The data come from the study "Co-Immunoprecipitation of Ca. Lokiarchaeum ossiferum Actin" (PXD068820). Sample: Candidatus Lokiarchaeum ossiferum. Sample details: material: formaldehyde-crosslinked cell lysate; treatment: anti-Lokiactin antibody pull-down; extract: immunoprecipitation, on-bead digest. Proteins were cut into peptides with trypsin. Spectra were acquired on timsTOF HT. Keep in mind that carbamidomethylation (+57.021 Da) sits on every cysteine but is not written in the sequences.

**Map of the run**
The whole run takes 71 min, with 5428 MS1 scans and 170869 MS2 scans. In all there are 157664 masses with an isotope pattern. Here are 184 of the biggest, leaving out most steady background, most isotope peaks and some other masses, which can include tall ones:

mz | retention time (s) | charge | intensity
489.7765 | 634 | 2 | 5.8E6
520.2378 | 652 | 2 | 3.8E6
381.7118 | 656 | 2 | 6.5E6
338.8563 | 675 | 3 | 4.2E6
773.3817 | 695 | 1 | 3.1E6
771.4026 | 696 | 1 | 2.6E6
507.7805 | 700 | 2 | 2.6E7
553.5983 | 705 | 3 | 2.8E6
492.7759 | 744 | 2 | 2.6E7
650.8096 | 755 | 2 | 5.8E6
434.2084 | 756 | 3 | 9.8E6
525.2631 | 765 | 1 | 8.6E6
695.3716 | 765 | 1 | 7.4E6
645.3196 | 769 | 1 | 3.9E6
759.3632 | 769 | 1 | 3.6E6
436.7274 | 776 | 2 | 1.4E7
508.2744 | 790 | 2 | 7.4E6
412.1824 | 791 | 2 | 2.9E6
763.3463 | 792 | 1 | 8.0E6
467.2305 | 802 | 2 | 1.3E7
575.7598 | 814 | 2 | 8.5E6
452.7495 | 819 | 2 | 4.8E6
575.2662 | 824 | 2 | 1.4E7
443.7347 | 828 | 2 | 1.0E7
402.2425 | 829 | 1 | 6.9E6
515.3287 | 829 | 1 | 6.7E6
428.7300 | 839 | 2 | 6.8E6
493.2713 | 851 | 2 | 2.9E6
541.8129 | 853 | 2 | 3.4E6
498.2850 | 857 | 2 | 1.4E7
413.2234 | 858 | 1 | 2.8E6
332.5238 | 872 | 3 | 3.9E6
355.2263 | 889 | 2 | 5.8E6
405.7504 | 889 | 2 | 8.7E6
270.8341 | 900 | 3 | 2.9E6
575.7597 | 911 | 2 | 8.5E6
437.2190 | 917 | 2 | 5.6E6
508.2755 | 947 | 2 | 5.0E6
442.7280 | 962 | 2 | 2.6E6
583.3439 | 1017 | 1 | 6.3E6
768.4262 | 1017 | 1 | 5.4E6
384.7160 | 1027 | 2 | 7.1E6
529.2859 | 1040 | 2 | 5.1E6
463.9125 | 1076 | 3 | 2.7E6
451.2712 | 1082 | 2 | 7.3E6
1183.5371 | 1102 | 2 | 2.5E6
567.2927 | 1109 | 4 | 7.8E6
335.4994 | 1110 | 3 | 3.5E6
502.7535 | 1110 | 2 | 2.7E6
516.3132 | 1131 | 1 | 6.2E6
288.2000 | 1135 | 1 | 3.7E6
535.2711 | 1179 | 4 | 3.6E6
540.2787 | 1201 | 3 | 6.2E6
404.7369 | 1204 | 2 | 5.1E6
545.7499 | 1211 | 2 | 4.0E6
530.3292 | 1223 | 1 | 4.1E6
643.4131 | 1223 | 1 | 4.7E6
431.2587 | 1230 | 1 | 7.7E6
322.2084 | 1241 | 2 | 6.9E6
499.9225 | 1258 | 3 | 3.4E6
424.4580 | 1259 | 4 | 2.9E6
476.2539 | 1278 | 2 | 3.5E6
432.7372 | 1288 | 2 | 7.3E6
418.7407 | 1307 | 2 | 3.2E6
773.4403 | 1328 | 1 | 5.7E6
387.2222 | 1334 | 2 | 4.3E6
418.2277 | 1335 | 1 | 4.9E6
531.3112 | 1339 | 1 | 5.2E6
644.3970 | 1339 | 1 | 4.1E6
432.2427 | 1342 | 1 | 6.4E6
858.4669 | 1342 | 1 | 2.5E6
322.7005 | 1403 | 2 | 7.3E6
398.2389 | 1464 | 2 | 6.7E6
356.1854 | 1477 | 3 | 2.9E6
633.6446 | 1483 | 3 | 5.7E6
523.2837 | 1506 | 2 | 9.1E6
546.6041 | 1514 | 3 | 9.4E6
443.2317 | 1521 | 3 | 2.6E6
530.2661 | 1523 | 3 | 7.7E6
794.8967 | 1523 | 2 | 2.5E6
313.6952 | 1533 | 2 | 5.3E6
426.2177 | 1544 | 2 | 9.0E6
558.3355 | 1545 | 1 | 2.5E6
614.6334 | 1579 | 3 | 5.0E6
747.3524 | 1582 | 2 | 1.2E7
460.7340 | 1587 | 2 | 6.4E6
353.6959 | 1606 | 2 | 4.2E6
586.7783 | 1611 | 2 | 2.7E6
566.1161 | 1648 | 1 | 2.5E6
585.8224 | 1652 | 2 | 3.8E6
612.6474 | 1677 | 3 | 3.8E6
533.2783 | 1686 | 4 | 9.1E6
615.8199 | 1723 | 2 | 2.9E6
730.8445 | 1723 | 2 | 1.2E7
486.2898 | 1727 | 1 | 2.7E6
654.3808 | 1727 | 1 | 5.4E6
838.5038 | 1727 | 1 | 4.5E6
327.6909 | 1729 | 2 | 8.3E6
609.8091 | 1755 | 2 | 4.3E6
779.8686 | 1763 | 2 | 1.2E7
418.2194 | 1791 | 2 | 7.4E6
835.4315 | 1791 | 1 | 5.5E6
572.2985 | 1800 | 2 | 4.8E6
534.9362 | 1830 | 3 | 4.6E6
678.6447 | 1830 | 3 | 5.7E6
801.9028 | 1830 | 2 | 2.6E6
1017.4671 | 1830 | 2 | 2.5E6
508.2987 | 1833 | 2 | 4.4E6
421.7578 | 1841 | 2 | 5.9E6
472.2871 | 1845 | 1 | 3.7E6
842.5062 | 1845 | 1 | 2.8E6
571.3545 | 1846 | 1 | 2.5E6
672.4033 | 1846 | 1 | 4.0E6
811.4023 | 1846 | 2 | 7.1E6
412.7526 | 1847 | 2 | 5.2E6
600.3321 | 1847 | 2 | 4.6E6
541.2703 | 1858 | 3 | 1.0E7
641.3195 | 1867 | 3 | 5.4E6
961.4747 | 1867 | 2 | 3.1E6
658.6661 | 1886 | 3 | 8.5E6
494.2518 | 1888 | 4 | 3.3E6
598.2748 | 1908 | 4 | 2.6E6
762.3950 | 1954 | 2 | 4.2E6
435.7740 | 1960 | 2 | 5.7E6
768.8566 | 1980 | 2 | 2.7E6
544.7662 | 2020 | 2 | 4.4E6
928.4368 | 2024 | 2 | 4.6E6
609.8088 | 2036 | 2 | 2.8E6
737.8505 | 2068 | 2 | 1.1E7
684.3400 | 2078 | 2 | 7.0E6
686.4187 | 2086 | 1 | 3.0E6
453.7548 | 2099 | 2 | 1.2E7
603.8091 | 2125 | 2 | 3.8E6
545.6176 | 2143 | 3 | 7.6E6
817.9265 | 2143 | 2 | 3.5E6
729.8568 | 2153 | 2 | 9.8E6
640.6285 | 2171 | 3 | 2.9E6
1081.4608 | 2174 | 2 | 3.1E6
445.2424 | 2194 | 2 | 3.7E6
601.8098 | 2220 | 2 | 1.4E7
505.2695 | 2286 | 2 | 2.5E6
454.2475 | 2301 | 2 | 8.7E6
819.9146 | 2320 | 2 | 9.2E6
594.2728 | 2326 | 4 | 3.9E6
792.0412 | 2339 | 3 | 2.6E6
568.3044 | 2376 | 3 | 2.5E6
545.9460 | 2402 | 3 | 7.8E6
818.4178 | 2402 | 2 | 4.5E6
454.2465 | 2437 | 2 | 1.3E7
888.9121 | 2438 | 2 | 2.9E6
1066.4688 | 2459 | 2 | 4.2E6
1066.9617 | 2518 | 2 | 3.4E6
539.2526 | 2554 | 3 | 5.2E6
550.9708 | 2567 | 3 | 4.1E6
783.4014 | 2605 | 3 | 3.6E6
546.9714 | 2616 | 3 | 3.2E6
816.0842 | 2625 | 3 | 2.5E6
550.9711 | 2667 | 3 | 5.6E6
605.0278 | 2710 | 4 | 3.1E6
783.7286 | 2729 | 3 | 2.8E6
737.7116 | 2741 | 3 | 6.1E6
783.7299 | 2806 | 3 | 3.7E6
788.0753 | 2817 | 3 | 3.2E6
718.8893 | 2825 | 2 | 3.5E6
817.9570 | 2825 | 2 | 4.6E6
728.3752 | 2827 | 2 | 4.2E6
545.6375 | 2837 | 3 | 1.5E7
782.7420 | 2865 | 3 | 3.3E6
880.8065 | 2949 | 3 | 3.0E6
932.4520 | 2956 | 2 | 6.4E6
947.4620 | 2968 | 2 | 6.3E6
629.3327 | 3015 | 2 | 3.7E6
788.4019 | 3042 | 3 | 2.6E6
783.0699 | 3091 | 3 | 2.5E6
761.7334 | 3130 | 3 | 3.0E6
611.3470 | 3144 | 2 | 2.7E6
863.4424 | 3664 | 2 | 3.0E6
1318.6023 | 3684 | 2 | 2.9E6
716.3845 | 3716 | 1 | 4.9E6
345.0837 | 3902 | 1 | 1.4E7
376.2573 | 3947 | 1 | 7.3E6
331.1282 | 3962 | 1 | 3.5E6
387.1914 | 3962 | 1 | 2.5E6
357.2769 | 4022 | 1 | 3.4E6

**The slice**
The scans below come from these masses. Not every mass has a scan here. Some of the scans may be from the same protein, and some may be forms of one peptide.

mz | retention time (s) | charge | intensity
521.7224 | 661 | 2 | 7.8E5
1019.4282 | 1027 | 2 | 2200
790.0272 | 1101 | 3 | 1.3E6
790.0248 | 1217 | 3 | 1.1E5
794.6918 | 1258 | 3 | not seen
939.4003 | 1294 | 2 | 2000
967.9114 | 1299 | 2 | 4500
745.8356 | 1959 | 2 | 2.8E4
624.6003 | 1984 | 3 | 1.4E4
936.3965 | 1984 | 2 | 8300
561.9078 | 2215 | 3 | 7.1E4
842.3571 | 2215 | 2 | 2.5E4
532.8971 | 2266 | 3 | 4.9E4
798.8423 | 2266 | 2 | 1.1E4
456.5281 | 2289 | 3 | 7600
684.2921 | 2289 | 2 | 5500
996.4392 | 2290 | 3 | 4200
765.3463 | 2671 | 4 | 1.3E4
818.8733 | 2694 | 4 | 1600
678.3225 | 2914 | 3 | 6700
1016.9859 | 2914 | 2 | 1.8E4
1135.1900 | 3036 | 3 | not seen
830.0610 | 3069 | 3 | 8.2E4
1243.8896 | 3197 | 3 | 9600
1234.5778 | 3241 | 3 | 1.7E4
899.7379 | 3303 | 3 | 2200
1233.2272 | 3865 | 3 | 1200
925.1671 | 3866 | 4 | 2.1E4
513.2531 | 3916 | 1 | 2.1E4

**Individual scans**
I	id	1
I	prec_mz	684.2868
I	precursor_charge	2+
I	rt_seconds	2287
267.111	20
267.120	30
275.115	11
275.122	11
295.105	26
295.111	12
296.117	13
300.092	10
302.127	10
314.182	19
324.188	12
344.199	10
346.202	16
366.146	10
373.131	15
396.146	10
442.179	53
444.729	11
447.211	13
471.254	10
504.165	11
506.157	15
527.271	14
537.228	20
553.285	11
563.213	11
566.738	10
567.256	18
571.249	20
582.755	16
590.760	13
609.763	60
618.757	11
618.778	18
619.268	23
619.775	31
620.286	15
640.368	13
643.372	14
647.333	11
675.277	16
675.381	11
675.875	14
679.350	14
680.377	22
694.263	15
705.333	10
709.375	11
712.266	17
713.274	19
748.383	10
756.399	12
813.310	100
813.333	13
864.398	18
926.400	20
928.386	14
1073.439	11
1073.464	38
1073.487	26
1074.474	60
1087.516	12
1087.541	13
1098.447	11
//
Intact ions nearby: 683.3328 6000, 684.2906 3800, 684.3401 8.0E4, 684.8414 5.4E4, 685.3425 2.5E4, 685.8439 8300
Peak annotations: {"y4": 504.165, "y6 +AH": 712.266, "y7 +T": 813.310, "y8 +L": 926.400, "y9 +F": 1073.464, "y9²⁺": 537.228, "y10²⁺ +Y": 618.778, "b2 +MY": 295.111, "b3 +F": 442.179, "b7": 864.398, "b10²⁺ +HCG": 609.763, "a2": 267.120, "precursor-H2O²⁺": 675.277, "int(TAHH)": 447.211}
Candidate: MYFLTAHHCGM (0.99)

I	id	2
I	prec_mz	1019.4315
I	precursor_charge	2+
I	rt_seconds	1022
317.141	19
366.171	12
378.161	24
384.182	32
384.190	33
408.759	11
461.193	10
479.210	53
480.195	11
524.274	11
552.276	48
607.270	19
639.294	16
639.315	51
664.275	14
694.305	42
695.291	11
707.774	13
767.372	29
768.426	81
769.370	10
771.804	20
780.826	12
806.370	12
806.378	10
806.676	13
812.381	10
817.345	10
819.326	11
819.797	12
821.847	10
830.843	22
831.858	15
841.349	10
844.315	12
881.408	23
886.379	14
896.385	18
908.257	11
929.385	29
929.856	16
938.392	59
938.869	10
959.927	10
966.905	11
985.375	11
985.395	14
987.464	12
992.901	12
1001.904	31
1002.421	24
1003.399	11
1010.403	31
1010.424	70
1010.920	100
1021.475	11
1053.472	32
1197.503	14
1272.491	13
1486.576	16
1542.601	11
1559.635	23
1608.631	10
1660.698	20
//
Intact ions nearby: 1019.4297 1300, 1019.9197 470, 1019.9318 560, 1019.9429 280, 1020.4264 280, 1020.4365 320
Peak annotations: {"y4": 378.161, "y5 +T": 479.210, "y6 +Q": 607.270, "y7 +S": 694.305, "y8 +M[+15.9949]": 841.349, "y10 +GS": 985.395, "y16": 1486.576, "b4": 384.190, "b6 +PA": 552.276, "b7 +S": 639.315, "b9 +GA": 767.372, "b10 +N": 881.408, "b12 +GD": 1053.472, "b14 +GS": 1197.503, "b17 +M[+15.9949]SQ": 1559.635, "b18 +T": 1660.698, "y5-H2O": 461.193, "b4-H2O": 366.171, "b17-NH3": 1542.601, "precursor-H2O²⁺": 1010.424, "precursor-NH3²⁺": 1010.920}
Candidate: APNTPASGANGDGSM[+15.9949]SQTQSGS (0.99)

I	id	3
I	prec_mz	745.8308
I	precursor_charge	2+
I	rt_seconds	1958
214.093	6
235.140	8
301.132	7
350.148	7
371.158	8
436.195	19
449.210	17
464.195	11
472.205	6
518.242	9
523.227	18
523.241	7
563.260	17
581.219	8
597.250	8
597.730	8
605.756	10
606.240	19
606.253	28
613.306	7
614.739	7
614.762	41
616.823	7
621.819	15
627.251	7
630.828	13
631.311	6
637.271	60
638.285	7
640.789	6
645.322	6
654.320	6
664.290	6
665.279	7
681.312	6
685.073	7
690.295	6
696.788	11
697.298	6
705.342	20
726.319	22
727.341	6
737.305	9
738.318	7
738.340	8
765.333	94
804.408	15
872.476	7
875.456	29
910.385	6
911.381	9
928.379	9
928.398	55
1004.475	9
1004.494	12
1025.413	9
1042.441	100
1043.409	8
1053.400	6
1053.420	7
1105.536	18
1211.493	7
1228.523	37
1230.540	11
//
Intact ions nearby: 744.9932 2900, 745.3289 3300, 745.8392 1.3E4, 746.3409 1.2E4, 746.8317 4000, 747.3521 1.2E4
Peak annotations: {"y3 +TCR": 436.195, "y4 +S": 523.227, "y5 +N": 637.271, "y6 +Q": 765.333, "y7 +Y": 928.398, "y8 +N": 1042.441, "y9 +W": 1228.523, "y9²⁺": 614.762, "b3 +VYW": 449.210, "b4 +N": 563.260, "b5 +Y": 726.319, "y7-H2O": 910.385, "y7-NH3": 911.381, "y8-NH3": 1025.413, "y9-NH3": 1211.493, "y9-H2O²⁺": 605.756, "y9-NH3²⁺": 606.253, "a2": 235.140, "precursor-NH3²⁺": 737.305, "int(YW)": 350.148, "int(YWN)": 464.195, "int(YWNY)": 627.251}
Candidate: VYWNYQNSTCR (0.99)

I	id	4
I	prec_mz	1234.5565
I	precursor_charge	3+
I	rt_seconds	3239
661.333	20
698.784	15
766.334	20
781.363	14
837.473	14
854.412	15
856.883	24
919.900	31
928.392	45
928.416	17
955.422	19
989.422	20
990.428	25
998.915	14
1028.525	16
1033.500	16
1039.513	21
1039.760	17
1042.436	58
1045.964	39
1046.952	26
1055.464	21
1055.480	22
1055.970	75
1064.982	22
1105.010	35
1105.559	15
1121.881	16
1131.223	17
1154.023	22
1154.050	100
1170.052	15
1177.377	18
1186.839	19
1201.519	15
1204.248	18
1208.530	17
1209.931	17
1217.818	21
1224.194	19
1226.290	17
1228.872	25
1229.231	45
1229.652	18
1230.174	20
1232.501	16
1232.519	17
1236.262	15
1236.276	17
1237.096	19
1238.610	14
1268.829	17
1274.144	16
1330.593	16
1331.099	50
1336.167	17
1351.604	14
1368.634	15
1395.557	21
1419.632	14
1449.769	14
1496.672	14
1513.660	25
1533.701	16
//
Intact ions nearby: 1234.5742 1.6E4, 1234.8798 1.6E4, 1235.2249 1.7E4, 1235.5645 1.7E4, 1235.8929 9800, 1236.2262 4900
Peak annotations: {"y7": 928.392, "y8 +N": 1042.436, "y9 +W[+3.9949]": 1232.519, "y10 +Y": 1395.557, "y25²⁺": 1419.632, "b22²⁺": 1154.050, "b24²⁺ +YW[+3.9949]": 1330.593, "b19-H2O²⁺": 989.422, "b20-H2O²⁺": 1045.964, "precursor-NH3³⁺": 1228.872}
Candidate: MYFLTAHHCGMGTASTAASIVVYW[+3.9949]NYQNSTCR (0.40)

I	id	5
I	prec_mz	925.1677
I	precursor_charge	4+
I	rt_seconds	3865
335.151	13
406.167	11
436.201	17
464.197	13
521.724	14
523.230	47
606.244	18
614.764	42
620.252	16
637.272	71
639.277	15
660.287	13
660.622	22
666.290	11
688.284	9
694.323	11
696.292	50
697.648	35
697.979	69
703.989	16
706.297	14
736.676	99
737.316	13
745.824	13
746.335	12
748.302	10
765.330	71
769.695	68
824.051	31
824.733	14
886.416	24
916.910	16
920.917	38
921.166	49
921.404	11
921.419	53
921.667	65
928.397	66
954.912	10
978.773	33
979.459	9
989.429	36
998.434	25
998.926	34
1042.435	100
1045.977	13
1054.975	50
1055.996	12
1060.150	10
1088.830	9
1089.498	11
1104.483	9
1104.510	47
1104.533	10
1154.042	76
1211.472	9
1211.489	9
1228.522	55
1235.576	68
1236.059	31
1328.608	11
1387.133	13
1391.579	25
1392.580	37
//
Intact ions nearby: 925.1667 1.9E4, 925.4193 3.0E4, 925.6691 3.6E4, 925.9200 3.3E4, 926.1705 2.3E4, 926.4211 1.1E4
Against scan 3, the neutral mass is about 2206.99 Da heavier. Recurring here: that scan's y3, y4, y5, y6, y7, y8, y9 and y9²⁺.
Peak annotations: {"y2 +CR": 335.151, "y3 +T": 436.201, "y4 +S": 523.230, "y5 +N": 637.272, "y6 +Q": 765.330, "y7 +Y": 928.397, "y8 +N": 1042.435, "y8²⁺": 521.724, "y9 +W": 1228.522, "y9²⁺": 614.764, "y10 +Y": 1391.579, "y10²⁺": 696.292, "y11²⁺ +V": 745.824, "b18²⁺": 954.912, "b19²⁺ +S": 998.434, "b20²⁺ +I": 1054.975, "b21²⁺ +V": 1104.510, "b21³⁺": 736.676, "b22²⁺ +V": 1154.042, "b22³⁺": 769.695, "b23²⁺ +Y": 1235.576, "b23³⁺": 824.051, "b24²⁺ +W": 1328.608, "y5-NH3": 620.252, "y6-NH3": 748.302, "y9-NH3": 1211.489, "y9-NH3²⁺": 606.244, "y11-NH3²⁺": 737.316, "y14-H2O²⁺": 886.416, "b19-H2O²⁺": 989.429, "b20-H2O²⁺": 1045.977, "precursor-NH3⁴⁺": 920.917, "int(YWN)": 464.197, "precursor-NH3⁴⁺ M+1": 921.166, "precursor-NH3⁴⁺ M+2": 921.419, "precursor-NH3⁴⁺ M+3": 921.667, "y10 M+1": 1392.580}
Candidate: MYFLTAHHCGMGTASTAASIVVYWNYQNSTCR (0.90)

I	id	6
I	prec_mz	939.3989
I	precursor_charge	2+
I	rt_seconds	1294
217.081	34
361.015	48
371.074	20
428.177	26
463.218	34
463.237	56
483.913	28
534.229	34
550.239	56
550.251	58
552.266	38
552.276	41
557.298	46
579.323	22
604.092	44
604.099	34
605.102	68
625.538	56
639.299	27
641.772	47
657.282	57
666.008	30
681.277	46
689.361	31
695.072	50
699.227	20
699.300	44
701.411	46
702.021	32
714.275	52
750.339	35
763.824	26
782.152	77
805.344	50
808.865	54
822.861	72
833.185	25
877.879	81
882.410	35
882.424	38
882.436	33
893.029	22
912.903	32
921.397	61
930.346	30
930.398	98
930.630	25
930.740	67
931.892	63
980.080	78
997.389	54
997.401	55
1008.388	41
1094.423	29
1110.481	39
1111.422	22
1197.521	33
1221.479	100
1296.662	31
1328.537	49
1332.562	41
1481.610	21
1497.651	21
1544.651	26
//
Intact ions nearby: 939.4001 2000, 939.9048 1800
Against scan 2, the neutral mass is about 160.07 Da lighter. The peaks in common include that scan's b6 and b14. Moved by the same mass: that scan's y8 to 681.277 (y6 here).
Peak annotations: {"y4": 463.218, "y5 +S": 550.251, "y6 +M": 681.277, "y10": 997.389, "y11 +N": 1111.422, "b6": 552.276, "b7 +S": 639.299, "b13": 1110.481, "b14 +S": 1197.521, "b15 +M": 1328.537, "y2-NH3": 217.081, "y11-NH3": 1094.423, "y13-H2O": 1221.479, "b5-H2O": 463.237, "b9-NH3": 750.339, "b11-NH3": 921.397, "precursor-H2O²⁺": 930.398}
Candidate: APNTPASGANGDGSMSQTQS (0.85)

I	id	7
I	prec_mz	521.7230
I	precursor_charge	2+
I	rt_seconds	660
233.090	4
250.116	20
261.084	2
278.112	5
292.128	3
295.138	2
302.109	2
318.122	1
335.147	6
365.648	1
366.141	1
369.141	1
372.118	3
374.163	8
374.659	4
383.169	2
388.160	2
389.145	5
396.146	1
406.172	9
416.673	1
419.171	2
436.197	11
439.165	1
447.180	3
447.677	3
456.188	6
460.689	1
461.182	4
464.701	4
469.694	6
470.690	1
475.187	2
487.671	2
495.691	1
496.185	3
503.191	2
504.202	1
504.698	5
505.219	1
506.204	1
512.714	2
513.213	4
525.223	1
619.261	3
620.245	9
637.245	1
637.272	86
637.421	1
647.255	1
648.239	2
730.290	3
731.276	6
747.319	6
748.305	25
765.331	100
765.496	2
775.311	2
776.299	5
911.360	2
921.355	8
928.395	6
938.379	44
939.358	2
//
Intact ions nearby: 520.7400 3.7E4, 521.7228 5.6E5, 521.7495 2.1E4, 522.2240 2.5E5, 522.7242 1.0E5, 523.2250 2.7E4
Compared with scan 3, the neutral mass is about 448.22 Da lighter. Shared peaks include scan 3's y3, y5, y6 and y7. Shifted by that mass: scan 3's b5 to 278.112 (b2 here).
Peak annotations: {"y2 +CR": 335.147, "y3 +T": 436.197, "y5 +NS": 637.272, "y6 +Q": 765.331, "y6²⁺": 383.169, "y7 +Y": 928.395, "y7²⁺": 464.701, "b2 +NY": 278.112, "b3 +Q": 406.172, "y2-NH3": 318.122, "y3-NH3": 419.171, "y4-H2O": 505.219, "y4-NH3": 506.204, "y5-H2O": 619.261, "y5-NH3": 620.245, "y6-H2O": 747.319, "y6-NH3": 748.305, "y6-H2O²⁺": 374.163, "y6-NH3²⁺": 374.659, "y7-NH3": 911.360, "y7-NH3²⁺": 456.188, "b2-NH3": 261.084, "b3-H2O": 388.160, "b3-NH3": 389.145, "b4-NH3": 503.191, "a2": 250.116, "precursor-H2O²⁺": 512.714, "precursor-NH3²⁺": 513.213, "int(YQ)": 292.128}
Candidate: NYQNSTCR (0.99)

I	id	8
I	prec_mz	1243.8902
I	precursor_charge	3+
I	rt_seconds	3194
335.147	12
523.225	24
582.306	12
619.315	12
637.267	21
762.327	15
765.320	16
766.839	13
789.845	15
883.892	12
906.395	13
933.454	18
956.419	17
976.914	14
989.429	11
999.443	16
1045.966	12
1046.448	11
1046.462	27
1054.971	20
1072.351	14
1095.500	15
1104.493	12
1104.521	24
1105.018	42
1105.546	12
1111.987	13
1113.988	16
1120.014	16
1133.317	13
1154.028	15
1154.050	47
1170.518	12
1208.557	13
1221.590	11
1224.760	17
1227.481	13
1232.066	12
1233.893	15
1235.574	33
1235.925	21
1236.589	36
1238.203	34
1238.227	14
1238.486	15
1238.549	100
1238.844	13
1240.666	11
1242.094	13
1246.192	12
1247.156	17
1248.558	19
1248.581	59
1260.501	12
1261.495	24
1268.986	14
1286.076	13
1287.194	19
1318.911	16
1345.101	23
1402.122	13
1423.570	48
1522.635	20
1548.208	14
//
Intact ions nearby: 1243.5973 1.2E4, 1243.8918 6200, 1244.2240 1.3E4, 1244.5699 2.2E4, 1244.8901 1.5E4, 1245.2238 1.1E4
Peak annotations: {"y2 +CR": 335.147, "y4 +ST": 523.225, "y5 +N": 637.267, "y6 +Q": 765.320, "y9 +W[+31.9898]NY": 1260.501, "y10 +Y": 1423.570, "y11 +V": 1522.635, "b14²⁺": 789.845, "b16²⁺ +ST": 883.892, "b20²⁺": 1054.971, "b21²⁺ +V": 1104.493, "b22²⁺ +V": 1154.050, "b23²⁺ +Y": 1235.574, "y20-NH3²⁺": 1154.028, "b19-H2O²⁺": 989.429, "b20-H2O²⁺": 1045.966, "b21-H2O²⁺": 1095.500, "precursor-NH3³⁺": 1238.203, "b20-H2O²⁺ M+1": 1046.462}
Candidate: MYFLTAHHCGMGTASTAASIVVYW[+31.9898]NYQNSTCR (0.40)

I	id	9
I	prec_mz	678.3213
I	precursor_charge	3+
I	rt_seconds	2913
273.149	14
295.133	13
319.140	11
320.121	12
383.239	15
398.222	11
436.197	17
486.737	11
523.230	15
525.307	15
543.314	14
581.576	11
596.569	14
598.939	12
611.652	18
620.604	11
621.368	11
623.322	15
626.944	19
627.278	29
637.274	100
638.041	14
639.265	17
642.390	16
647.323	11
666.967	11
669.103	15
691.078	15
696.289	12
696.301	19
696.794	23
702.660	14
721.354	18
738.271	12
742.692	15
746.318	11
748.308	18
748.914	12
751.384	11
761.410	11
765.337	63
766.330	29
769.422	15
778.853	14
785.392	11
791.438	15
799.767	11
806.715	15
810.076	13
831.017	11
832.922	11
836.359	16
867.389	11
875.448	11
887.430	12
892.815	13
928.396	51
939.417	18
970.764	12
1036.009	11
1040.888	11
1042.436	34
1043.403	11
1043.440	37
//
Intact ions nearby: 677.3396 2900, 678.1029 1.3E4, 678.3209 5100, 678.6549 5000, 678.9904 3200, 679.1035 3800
Relative to scan 3, this peptide measures about 542.30 Da heavier. Recurring here: that scan's y3, y4, y5, y6, y7 and y8.
Peak annotations: {"y3 +TCR": 436.197, "y4 +S": 523.230, "y5 +N": 637.274, "y5²⁺": 319.140, "y6 +Q": 765.337, "y7 +Y": 928.396, "y8 +N": 1042.436, "y10²⁺ +YW": 696.289, "b6": 543.314, "b7 +V": 642.390, "y6-NH3": 748.308, "b6-H2O": 525.307, "y8 M+1": 1043.440}
Candidate: TAASIVVYWNYQNSTCR (0.99)

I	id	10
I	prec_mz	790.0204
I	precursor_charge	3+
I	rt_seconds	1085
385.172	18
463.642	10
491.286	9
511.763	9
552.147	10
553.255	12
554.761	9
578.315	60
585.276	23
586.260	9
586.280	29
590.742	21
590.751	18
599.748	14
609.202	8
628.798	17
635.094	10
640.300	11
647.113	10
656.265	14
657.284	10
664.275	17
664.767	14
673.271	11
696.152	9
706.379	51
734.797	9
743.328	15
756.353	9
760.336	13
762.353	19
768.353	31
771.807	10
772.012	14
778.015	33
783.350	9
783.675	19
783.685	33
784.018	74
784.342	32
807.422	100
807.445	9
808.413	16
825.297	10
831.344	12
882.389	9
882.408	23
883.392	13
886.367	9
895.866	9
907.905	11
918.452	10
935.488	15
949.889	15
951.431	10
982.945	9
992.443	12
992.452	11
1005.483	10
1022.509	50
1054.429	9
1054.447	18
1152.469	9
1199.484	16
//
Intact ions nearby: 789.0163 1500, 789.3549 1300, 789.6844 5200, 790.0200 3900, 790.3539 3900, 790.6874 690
Peak annotations: {"y5": 491.286, "y6 +S": 578.315, "y7 +Q": 706.379, "y8 +T": 807.422, "y9 +Q": 935.488, "y10 +S": 1022.509, "y10²⁺": 511.763, "y11²⁺ +M[+15.9949]": 585.276, "y12²⁺ +S": 628.798, "y15²⁺ +GDG": 743.328, "y19²⁺": 907.905, "b4": 385.172, "b6 +PA": 553.255, "b7 +S": 640.300, "b9 +GA": 768.353, "b10 +N": 882.389, "b12 +GD": 1054.447, "y9-NH3": 918.452, "y10-NH3": 1005.483, "y21-H2O²⁺": 982.945, "precursor-H2O³⁺": 783.675, "precursor-NH3³⁺": 784.018, "b10 M+1": 883.392}
Candidate: APN[+0.9840]TPASGANGDGSM[+15.9949]SQTQSGSTVK with an M+1 precursor (0.90)

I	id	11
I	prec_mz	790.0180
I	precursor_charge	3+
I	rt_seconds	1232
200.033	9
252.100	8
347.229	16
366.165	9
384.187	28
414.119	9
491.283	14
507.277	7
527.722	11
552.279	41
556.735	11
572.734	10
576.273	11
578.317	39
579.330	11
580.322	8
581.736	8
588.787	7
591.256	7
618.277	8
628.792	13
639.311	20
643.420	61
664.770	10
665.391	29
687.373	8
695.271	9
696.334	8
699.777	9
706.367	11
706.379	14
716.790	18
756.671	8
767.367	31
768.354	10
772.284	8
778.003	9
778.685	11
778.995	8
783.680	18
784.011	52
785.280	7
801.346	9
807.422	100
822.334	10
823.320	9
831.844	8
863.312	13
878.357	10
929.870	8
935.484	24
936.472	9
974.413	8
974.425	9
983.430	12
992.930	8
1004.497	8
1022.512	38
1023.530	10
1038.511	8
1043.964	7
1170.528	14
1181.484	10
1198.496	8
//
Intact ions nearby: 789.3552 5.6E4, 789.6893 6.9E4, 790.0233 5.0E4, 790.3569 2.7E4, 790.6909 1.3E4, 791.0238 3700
Peak annotations: {"y3 +TVK": 347.229, "y5 +GS": 491.283, "y6 +S": 578.317, "y7 +Q": 706.379, "y8 +T": 807.422, "y9 +Q": 935.484, "y10 +S": 1022.512, "y12²⁺ +SM[+15.9949]": 628.792, "b4": 384.187, "b6 +PA": 552.279, "b7 +S": 639.311, "b8 +G": 696.334, "b9 +A": 767.367, "b14": 1198.496, "y10-H2O": 1004.497, "y11-H2O²⁺": 576.273, "y21-H2O²⁺": 983.430, "b14-NH3": 1181.484, "precursor-CH4SO³⁺": 768.354, "precursor-H2O³⁺": 783.680, "precursor-NH3³⁺": 784.011}
Candidate: APNTPASGAN[+0.9840]GDGSM[+15.9949]SQTQSGSTVK with an M+1 precursor (0.90)

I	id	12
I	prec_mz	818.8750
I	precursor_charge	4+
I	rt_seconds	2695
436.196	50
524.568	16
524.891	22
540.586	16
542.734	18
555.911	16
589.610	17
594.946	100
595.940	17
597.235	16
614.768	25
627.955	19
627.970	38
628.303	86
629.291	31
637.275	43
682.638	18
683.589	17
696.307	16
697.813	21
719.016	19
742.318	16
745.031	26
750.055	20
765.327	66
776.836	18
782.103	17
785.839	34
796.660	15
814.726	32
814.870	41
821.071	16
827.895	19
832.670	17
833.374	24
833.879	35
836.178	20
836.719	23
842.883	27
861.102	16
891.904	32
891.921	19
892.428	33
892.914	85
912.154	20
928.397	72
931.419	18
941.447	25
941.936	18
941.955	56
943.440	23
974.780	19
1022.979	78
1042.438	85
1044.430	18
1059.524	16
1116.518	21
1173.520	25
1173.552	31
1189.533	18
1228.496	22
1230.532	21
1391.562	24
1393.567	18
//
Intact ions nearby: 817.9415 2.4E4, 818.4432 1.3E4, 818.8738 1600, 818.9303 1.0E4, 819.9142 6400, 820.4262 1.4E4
Compared with scan 5, the neutral mass is about 425.17 Da lighter. Recurring here: that scan's y5, y6, y7, y8, y9, y9²⁺, y10 and y10²⁺. Moved by the same mass, divided by the ion's charge: scan 5's b18²⁺ to 742.318 (b15²⁺ here), b19²⁺ to 785.839 (b16²⁺ here), b21²⁺ to 891.921 (b18²⁺ here), b21³⁺ to 594.946 (b18³⁺ here), b22²⁺ to 941.447 (b19²⁺ here).
Peak annotations: {"y3 +TCR": 436.196, "y5 +NS": 637.275, "y6 +Q": 765.327, "y7 +Y": 928.397, "y8 +N": 1042.438, "y9 +W": 1228.496, "y9²⁺": 614.768, "y10 +Y": 1391.562, "y10²⁺": 696.307, "b15²⁺": 742.318, "b16²⁺ +S": 785.839, "b18²⁺ +IV": 891.921, "b18³⁺": 594.946, "b19²⁺ +V": 941.447, "b19³⁺": 627.970, "b20²⁺ +Y": 1022.979, "b23³⁺ +WNY": 836.719, "y13-H2O²⁺": 842.883, "b14-H2O²⁺": 697.813, "b16-H2O²⁺": 776.836, "b17-H2O²⁺": 833.374, "b17-H2O²⁺ M+1": 833.879, "b18²⁺ M+1": 892.428}
Candidate: LTAHHCGM[+15.9949]GTASTAASIVVYWNYQNSTCR (0.70) / LTAH[+15.9949]HCGMGTASTAASIVVYWNYQNSTCR (0.10) / LTAHH[+15.9949]CGMGTASTAASIVVYWNYQNSTCR (0.10)

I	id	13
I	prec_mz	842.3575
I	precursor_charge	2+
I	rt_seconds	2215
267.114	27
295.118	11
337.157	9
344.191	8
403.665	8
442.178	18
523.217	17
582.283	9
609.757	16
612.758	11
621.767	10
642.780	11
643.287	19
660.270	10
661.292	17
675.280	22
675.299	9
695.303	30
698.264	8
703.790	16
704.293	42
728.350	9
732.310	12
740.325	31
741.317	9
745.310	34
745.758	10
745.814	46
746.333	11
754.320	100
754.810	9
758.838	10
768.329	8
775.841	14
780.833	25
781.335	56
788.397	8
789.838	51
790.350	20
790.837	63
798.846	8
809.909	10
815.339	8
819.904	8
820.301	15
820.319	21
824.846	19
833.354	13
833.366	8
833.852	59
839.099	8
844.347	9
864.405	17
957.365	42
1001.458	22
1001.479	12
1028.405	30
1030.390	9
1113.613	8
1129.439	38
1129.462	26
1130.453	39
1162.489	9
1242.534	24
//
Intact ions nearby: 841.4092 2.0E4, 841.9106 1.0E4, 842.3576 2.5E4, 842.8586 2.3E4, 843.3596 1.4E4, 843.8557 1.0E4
Compared with scan 1, this peptide measures about 316.14 Da heavier. The peaks in common include that scan's b3, b7 and b10²⁺. Moved by the same mass, divided by the ion's charge: that scan's y4 to 820.301 (y8 here), y6 to 1028.405 (y10 here), y7 to 1129.462 (y11 here), y8 to 1242.534 (y12 here), y9²⁺ to 695.303 (y13²⁺ here).
Peak annotations: {"y6": 523.217, "y8 +HC": 820.301, "y9 +H": 957.365, "y10 +A": 1028.405, "y11 +T": 1129.462, "y12 +L": 1242.534, "y12²⁺": 621.767, "y13²⁺ +F": 695.303, "b3 +MYF": 442.178, "b7": 864.405, "b8 +H": 1001.458, "b10²⁺ +CG": 609.757, "b11²⁺ +M": 675.280, "b12²⁺ +G": 703.790, "b13²⁺ +T": 754.320, "b14²⁺ +A": 789.838, "y12-H2O²⁺": 612.758, "b13-H2O²⁺": 745.310, "b14-H2O²⁺": 780.833, "a2": 267.114, "precursor-H2O²⁺": 833.354, "precursor-NH3²⁺": 833.852, "b13-H2O²⁺ M+1": 745.814}
Candidate: MYFLTAHHCGMGTAS (0.99)

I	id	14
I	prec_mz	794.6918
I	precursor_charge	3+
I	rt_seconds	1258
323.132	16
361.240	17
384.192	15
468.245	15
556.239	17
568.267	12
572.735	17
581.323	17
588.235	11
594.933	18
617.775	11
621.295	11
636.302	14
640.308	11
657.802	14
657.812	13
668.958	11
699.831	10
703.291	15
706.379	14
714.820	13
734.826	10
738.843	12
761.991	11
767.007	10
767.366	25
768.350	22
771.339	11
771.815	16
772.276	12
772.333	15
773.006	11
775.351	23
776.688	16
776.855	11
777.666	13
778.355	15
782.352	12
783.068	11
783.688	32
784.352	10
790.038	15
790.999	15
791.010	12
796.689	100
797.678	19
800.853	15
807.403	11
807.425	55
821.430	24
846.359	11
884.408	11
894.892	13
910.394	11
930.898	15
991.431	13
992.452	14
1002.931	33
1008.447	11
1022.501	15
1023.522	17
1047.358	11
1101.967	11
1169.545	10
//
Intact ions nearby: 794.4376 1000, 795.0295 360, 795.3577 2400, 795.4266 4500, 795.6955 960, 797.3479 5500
Peak annotations: none made
Candidate: no peptide assigned

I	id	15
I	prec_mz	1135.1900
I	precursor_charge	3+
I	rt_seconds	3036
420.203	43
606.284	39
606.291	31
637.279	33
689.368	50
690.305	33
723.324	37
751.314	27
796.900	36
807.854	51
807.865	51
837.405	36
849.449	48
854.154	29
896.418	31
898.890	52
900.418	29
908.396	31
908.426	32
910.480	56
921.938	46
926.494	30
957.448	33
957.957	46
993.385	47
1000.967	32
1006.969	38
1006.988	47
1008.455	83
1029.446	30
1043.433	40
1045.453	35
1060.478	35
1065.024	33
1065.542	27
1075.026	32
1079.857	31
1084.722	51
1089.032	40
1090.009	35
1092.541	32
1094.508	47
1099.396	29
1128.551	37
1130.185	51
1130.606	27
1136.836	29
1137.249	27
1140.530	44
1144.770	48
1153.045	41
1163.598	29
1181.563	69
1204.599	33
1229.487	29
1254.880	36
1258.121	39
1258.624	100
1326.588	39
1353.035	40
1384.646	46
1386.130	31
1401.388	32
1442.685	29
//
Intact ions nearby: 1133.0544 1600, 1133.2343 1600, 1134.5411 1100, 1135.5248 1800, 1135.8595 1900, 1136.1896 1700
Relative to scan 5, this peptide measures about 294.09 Da lighter. Shared peaks include that scan's y5. Shifted by that mass, divided by the ion's charge: scan 5's b18²⁺ to 807.865 (b16²⁺ here), b21²⁺ to 957.448 (b19²⁺ here), b22²⁺ to 1006.988 (b20²⁺ here), b24²⁺ to 1181.563 (b22²⁺ here).
Peak annotations: {"y5": 637.279, "y18²⁺": 1060.478, "b16²⁺": 807.865, "b19²⁺ +SIV": 957.448, "b20²⁺ +V": 1006.988, "b22²⁺ +YW": 1181.563, "y15-H2O²⁺": 921.938, "y16-NH3²⁺": 957.957, "y17-NH3²⁺": 1008.455}
Candidate: FLTAHHCGMGTASTAASIVVYWNYQNSTCR (0.55)

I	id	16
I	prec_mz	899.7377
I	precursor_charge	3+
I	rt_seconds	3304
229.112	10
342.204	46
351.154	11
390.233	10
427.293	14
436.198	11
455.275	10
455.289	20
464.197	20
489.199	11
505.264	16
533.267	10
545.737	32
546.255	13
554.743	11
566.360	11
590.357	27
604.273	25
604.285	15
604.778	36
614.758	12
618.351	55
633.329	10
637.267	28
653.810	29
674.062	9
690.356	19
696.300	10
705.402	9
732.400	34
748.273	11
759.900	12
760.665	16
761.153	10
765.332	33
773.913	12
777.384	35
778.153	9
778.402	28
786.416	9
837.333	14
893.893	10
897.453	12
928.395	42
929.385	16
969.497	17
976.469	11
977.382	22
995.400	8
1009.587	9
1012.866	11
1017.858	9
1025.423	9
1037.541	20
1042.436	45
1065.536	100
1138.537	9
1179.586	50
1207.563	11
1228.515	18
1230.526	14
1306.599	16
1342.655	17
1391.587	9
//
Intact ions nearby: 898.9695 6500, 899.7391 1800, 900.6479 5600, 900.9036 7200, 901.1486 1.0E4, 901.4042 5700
Compared with scan 9, this peptide measures about 664.25 Da heavier. Shared peaks include scan 9's y3, y5, y6, y7, y8 and y10²⁺. Moved by the same mass: that scan's b6 to 1207.563 (b13 here).
Peak annotations: {"y3 +TCR": 436.198, "y5 +NS": 637.267, "y6 +Q": 765.332, "y7 +Y": 928.395, "y8 +N": 1042.436, "y9 +W": 1228.515, "y9²⁺": 614.758, "y10 +Y": 1391.587, "y10²⁺": 696.300, "b9": 837.333, "b11 +AS": 995.400, "b13 +IV": 1207.563, "b14 +V": 1306.599, "y8-NH3": 1025.423, "b8-H2O": 748.273, "b11-H2O": 977.382, "int(YWN)": 464.197}
Candidate: CGMGTASTAASIVVYWNYQNSTCR (0.90)

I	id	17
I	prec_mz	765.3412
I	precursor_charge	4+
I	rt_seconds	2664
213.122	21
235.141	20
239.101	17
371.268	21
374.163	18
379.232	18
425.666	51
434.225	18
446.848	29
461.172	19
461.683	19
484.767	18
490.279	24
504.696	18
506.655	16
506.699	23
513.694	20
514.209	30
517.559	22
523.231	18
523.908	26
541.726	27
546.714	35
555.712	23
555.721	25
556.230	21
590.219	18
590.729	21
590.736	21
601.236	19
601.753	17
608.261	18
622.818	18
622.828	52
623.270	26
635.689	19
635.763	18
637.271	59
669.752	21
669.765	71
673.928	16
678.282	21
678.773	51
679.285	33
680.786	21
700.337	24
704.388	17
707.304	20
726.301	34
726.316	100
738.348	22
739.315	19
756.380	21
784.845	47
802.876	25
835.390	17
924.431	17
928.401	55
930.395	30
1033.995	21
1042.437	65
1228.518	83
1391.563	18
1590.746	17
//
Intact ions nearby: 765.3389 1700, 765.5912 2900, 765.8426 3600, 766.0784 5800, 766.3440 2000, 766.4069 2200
Relative to scan 16, this peptide measures about 361.14 Da heavier. Recurring here: scan 16's y5, y7, y8, y9 and y10.
Peak annotations: {"y4": 523.231, "y5 +N": 637.271, "y7 +YQ": 928.401, "y8 +N": 1042.437, "y9 +W": 1228.518, "y10 +Y": 1391.563, "b10²⁺": 513.694, "b14²⁺": 678.773, "b16²⁺ +IV": 784.845, "y6-H2O²⁺": 374.163, "b9-H2O²⁺": 461.172, "b10-H2O²⁺": 504.696, "b12-H2O²⁺": 590.736, "b14-H2O²⁺": 669.765, "b15-H2O²⁺": 726.316}
Candidate: AHHCGM[+15.9949]GTASTAASIVVYWNYQNSTCR (0.70) / AH[+15.9949]HCGMGTASTAASIVVYWNYQNSTCR (0.10) / AHH[+15.9949]CGMGTASTAASIVVYWNYQNSTCR (0.10)

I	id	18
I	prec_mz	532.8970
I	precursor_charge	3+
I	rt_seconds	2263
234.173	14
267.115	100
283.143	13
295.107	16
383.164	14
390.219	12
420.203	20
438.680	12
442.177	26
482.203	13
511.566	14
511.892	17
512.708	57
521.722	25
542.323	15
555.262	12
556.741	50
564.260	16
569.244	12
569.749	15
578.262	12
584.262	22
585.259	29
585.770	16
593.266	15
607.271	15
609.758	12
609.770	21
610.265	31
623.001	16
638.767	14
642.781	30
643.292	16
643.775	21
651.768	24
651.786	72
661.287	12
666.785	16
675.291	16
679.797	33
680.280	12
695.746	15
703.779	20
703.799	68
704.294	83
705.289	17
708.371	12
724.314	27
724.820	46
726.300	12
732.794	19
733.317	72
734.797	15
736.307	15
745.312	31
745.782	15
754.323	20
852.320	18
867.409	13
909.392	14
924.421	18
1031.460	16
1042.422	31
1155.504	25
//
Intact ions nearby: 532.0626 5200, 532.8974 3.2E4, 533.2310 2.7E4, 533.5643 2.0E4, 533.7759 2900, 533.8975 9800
Against scan 13, this peptide measures about 87.03 Da lighter. Shared peaks include that scan's b3, b10²⁺, b11²⁺, b12²⁺ and b13²⁺. Shifted by that mass, divided by the ion's charge: that scan's y11 to 1042.422 (y10 here), y12 to 1155.504 (y11 here), y12²⁺ to 578.262 (y11²⁺ here), y13²⁺ to 651.786 (y12²⁺ here).
Peak annotations: {"y10": 1042.422, "y10²⁺": 521.722, "y11 +L": 1155.504, "y11²⁺": 578.262, "y12²⁺ +F": 651.786, "y13²⁺ +Y": 733.317, "b2 +MY": 295.107, "b3 +F": 442.177, "b4 +L": 555.262, "b10²⁺": 609.758, "b11²⁺ +M": 675.291, "b12²⁺ +G": 703.799, "b13²⁺ +T": 754.323, "y8-H2O": 852.320, "y10-H2O²⁺": 512.708, "y11-H2O²⁺": 569.244, "y12-H2O²⁺": 642.781, "y13-H2O²⁺": 724.314, "b13-H2O²⁺": 745.312, "a2": 267.115, "y11-H2O²⁺ M+1": 569.749, "b12²⁺ M+1": 704.294, "y13-H2O²⁺ M+1": 724.820}
Candidate: MYFLTAHHCGMGTA (0.99)

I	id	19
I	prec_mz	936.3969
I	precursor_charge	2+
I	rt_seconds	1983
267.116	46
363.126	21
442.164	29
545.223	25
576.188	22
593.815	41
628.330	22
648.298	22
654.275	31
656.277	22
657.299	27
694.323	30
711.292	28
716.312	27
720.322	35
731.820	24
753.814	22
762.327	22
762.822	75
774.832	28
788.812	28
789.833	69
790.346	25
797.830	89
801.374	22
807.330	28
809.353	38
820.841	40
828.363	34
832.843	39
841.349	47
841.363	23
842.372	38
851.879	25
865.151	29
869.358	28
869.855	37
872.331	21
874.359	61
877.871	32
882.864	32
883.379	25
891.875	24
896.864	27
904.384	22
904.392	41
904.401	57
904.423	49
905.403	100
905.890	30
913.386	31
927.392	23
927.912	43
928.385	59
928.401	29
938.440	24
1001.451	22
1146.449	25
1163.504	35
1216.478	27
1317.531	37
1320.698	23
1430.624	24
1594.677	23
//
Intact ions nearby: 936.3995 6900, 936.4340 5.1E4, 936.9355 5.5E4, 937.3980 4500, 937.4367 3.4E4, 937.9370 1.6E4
Compared with scan 13, this peptide measures about 188.08 Da heavier. Recurring here: that scan's b8. Shifted by that mass, divided by the ion's charge: scan 13's b12²⁺ to 797.830 (b14²⁺ here), y6 to 711.292 (y8 here), y10 to 1216.478 (y12 here), y11 to 1317.531 (y13 here), y12 to 1430.624 (y14 here).
Peak annotations: {"y7": 654.275, "y8 +G": 711.292, "y12": 1216.478, "y13 +T": 1317.531, "y14 +L": 1430.624, "b8": 1001.451, "b13²⁺": 762.327, "b14 +A": 1594.677, "b14²⁺": 797.830, "b15²⁺ +S": 841.349, "b16²⁺ +T": 891.875, "y9-CH4SO": 807.330, "b16-H2O²⁺": 882.864, "a2": 267.116, "precursor-CH4SO²⁺": 904.401, "precursor-H2O²⁺": 927.392}
Candidate: MYFLTAHHCGM[+15.9949]GTASTA (0.98)

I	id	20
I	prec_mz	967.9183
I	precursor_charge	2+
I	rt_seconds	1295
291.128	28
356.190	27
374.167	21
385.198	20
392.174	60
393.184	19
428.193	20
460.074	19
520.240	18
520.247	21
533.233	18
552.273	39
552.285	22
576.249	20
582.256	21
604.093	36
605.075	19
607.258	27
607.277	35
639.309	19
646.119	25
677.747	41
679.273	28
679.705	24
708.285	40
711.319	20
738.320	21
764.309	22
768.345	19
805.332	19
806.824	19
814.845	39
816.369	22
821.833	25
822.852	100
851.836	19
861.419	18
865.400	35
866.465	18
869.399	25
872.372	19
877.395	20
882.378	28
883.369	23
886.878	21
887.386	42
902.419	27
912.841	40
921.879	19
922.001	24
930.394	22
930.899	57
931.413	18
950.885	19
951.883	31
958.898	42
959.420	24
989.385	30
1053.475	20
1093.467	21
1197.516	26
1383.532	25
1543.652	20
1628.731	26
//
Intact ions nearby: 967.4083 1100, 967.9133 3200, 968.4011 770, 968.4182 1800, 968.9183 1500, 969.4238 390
Relative to scan 6, the neutral mass is about 57.04 Da heavier. The peaks in common include scan 6's b6, b7 and b14. Moved by the same mass: scan 6's y5 to 607.277 (y6 here), y6 to 738.320 (y7 here).
Peak annotations: {"y3 +QSG": 291.128, "y4 +T": 392.174, "y5 +Q": 520.240, "y6 +S": 607.277, "y7 +M": 738.320, "y9 +GS": 882.378, "y15": 1383.532, "b6": 552.273, "b7 +S": 639.309, "b12": 1053.475, "b14 +GS": 1197.516, "b17 +MSQ": 1543.652, "y4-H2O": 374.167, "b13-NH3": 1093.467, "precursor-H2O²⁺": 958.898}
Candidate: APNTPASGANGDGSMSQTQSG (0.90)

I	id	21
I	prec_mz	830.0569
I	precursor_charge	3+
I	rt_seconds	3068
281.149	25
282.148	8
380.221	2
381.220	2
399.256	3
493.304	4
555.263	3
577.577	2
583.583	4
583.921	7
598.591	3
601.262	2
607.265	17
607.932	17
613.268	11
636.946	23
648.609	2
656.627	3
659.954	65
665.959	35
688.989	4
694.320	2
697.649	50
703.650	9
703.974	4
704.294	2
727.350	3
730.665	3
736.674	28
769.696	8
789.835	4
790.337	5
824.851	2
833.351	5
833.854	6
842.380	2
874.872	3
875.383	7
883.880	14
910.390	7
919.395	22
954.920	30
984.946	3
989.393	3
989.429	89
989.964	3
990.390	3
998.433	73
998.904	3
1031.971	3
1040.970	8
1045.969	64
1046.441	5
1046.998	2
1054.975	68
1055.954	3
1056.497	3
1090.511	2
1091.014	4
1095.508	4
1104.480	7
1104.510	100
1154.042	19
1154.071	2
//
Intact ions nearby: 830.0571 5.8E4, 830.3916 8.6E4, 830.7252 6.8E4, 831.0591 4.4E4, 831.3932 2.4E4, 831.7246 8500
Against scan 5, the neutral mass is about 1209.49 Da lighter. The peaks in common include that scan's b18²⁺, b19²⁺, b20²⁺, b21²⁺ and b22²⁺.
Peak annotations: {"y2 +VY": 281.149, "y3 +V": 380.221, "y4 +I": 493.304, "b4": 555.263, "b6 +TA": 727.350, "b14²⁺": 789.835, "b15²⁺ +S": 833.351, "b16²⁺ +T": 883.880, "b17²⁺ +A": 919.395, "b18²⁺ +A": 954.920, "b19²⁺ +S": 998.433, "b20²⁺ +I": 1054.975, "b21²⁺ +V": 1104.510, "b22²⁺ +V": 1154.042, "b16-H2O²⁺": 874.872, "b17-H2O²⁺": 910.390, "b19-H2O²⁺": 989.429, "b20-H2O²⁺": 1045.969, "b21-H2O²⁺": 1095.508, "b14²⁺ M+1": 790.337, "b15²⁺ M+1": 833.854}
Candidate: MYFLTAHHCGMGTASTAASIVVY (0.99)

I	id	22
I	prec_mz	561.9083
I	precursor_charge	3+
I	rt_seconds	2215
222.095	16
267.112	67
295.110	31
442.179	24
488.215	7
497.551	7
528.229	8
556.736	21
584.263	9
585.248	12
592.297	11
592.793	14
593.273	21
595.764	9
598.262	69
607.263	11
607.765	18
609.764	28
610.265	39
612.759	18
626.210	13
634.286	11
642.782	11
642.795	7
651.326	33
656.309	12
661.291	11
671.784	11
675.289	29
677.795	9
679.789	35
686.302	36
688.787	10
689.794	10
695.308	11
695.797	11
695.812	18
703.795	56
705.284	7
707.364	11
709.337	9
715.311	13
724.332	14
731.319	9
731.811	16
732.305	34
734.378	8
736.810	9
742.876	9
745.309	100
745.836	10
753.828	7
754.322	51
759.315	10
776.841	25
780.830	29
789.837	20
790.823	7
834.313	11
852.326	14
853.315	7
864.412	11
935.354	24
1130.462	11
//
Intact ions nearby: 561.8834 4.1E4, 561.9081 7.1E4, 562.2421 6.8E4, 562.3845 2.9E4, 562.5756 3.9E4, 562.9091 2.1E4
Same neutral mass as scan 13, at another charge and at about the same time. Recurring here: that scan's b3, b7, b10²⁺, b11²⁺, b12²⁺, b13²⁺, b14²⁺ and y13²⁺.
Peak annotations: {"y13²⁺": 695.308, "y14²⁺ +Y": 776.841, "b2 +MY": 295.110, "b3 +F": 442.179, "b5 +LT": 656.309, "b7 +AH": 864.412, "b10²⁺ +HCG": 609.764, "b11²⁺ +M": 675.289, "b12²⁺ +G": 703.795, "b13²⁺ +T": 754.322, "b14²⁺ +A": 789.837, "y12-H2O²⁺": 612.759, "y13-H2O²⁺": 686.302, "b6-H2O": 709.337, "b13-H2O²⁺": 745.309, "b14-H2O²⁺": 780.830, "a2": 267.112, "b10²⁺ M+1": 610.265, "y13²⁺ M+1": 695.812}
Candidate: MYFLTAHHCGMGTAS (0.99)

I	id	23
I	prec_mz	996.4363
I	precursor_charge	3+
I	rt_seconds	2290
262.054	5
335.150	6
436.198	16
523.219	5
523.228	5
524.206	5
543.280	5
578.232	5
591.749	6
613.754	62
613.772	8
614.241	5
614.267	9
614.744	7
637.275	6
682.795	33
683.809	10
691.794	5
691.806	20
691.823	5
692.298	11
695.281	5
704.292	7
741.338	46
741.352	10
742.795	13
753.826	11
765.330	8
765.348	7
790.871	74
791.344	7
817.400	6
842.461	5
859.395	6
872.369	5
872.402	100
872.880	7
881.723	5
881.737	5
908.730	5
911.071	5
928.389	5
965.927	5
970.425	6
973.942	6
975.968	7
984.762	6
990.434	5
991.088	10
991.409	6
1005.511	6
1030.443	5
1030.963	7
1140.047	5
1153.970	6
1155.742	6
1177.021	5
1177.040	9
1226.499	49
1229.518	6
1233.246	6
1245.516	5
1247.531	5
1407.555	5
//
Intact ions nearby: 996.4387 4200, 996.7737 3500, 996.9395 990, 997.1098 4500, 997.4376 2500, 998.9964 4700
Relative to scan 16, this peptide measures about 290.10 Da heavier. Shared peaks include that scan's y3, y5, y6 and y7.
Peak annotations: {"y2 +CR": 335.150, "y3 +T": 436.198, "y4 +S": 523.228, "y5 +N": 637.275, "y6 +Q": 765.330, "y7 +Y": 928.389, "y10 +YW[+15.9949]N": 1407.555, "y10²⁺": 704.292, "y11²⁺ +V": 753.826, "b12²⁺": 591.749, "b14²⁺ +SI": 691.806, "b15²⁺ +V": 741.338, "b16²⁺ +V": 790.871, "b17²⁺ +Y": 872.402, "b19²⁺ +W[+15.9949]N": 1030.443, "y9-H2O": 1226.499, "y9-H2O²⁺": 613.754, "y9-NH3²⁺": 614.241, "y10-H2O²⁺": 695.281, "y16-NH3²⁺": 965.927, "b14-H2O²⁺": 682.795, "precursor-H2O³⁺": 990.434}
Candidate: HHCGMGTASTAASIVVYW[+15.9949]NYQNSTCR (0.85)

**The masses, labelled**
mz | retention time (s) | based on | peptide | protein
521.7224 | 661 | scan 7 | NYQNSTCR | Protease 1 (P15636) of Achromobacter lyticus, a contaminant
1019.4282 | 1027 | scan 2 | APNTPASGANGDGSM[+15.9949]SQTQSGS | Protease 1 (P15636) of Achromobacter lyticus, a contaminant
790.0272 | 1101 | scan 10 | APN[+0.9840]TPASGANGDGSM[+15.9949]SQTQSGSTVK with an M+1 precursor | Protease 1 (P15636) of Achromobacter lyticus, a contaminant
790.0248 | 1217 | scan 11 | APNTPASGAN[+0.9840]GDGSM[+15.9949]SQTQSGSTVK with an M+1 precursor | Protease 1 (P15636) of Achromobacter lyticus, a contaminant
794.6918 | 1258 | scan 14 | not assigned | -
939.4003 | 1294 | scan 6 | APNTPASGANGDGSMSQTQS | Protease 1 (P15636) of Achromobacter lyticus, a contaminant
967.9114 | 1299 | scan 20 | APNTPASGANGDGSMSQTQSG | Protease 1 (P15636) of Achromobacter lyticus, a contaminant
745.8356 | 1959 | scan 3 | VYWNYQNSTCR | Protease 1 (P15636) of Achromobacter lyticus, a contaminant
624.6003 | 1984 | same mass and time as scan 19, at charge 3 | MYFLTAHHCGM[+15.9949]GTASTA | Protease 1 (P15636) of Achromobacter lyticus, a contaminant
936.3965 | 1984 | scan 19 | MYFLTAHHCGM[+15.9949]GTASTA | Protease 1 (P15636) of Achromobacter lyticus, a contaminant
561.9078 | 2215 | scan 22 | MYFLTAHHCGMGTAS | Protease 1 (P15636) of Achromobacter lyticus, a contaminant
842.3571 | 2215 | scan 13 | MYFLTAHHCGMGTAS | Protease 1 (P15636) of Achromobacter lyticus, a contaminant
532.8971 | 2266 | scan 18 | MYFLTAHHCGMGTA | Protease 1 (P15636) of Achromobacter lyticus, a contaminant
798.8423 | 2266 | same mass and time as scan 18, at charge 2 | MYFLTAHHCGMGTA | Protease 1 (P15636) of Achromobacter lyticus, a contaminant
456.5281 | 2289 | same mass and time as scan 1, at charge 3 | MYFLTAHHCGM | Protease 1 (P15636) of Achromobacter lyticus, a contaminant
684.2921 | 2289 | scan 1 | MYFLTAHHCGM | Protease 1 (P15636) of Achromobacter lyticus, a contaminant
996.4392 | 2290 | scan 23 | HHCGMGTASTAASIVVYW[+15.9949]NYQNSTCR | Protease 1 (P15636) of Achromobacter lyticus, a contaminant
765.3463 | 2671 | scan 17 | AHHCGM[+15.9949]GTASTAASIVVYWNYQNSTCR (site uncertain) | Protease 1 (P15636) of Achromobacter lyticus, a contaminant
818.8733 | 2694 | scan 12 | LTAHHCGM[+15.9949]GTASTAASIVVYWNYQNSTCR (site uncertain) | Protease 1 (P15636) of Achromobacter lyticus, a contaminant
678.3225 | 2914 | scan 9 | TAASIVVYWNYQNSTCR | Protease 1 (P15636) of Achromobacter lyticus, a contaminant
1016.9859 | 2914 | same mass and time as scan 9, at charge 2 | TAASIVVYWNYQNSTCR | Protease 1 (P15636) of Achromobacter lyticus, a contaminant
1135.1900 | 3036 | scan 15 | FLTAHHCGMGTASTAASIVVYWNYQNSTCR (uncertain) | Protease 1 (P15636) of Achromobacter lyticus, a contaminant, if the peptide is right
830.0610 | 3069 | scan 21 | MYFLTAHHCGMGTASTAASIVVY | Protease 1 (P15636) of Achromobacter lyticus, a contaminant
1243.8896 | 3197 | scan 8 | MYFLTAHHCGMGTASTAASIVVYW[+31.9898]NYQNSTCR (only a guess) | Protease 1 (P15636) of Achromobacter lyticus, a contaminant, if the peptide is right
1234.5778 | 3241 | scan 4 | MYFLTAHHCGMGTASTAASIVVYW[+3.9949]NYQNSTCR (only a guess) | Protease 1 (P15636) of Achromobacter lyticus, a contaminant, if the peptide is right
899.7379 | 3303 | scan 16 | CGMGTASTAASIVVYWNYQNSTCR | Protease 1 (P15636) of Achromobacter lyticus, a contaminant
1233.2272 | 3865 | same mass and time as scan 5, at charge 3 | MYFLTAHHCGMGTASTAASIVVYWNYQNSTCR | Protease 1 (P15636) of Achromobacter lyticus, a contaminant
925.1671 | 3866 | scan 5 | MYFLTAHHCGMGTASTAASIVVYWNYQNSTCR | Protease 1 (P15636) of Achromobacter lyticus, a contaminant
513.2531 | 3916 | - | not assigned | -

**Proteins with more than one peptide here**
- Scans 1, 2, 3, 5, 6, 7, 9, 10, 11, 12, 13, 16, 17, 18, 19, 20, 21, 22 and 23: 17 peptides of Protease 1 (P15636, Achromobacter lyticus), a common contaminant. These scans cover residues 255-311 of its 653 residues. Scans 4, 8 and 15 may belong here too.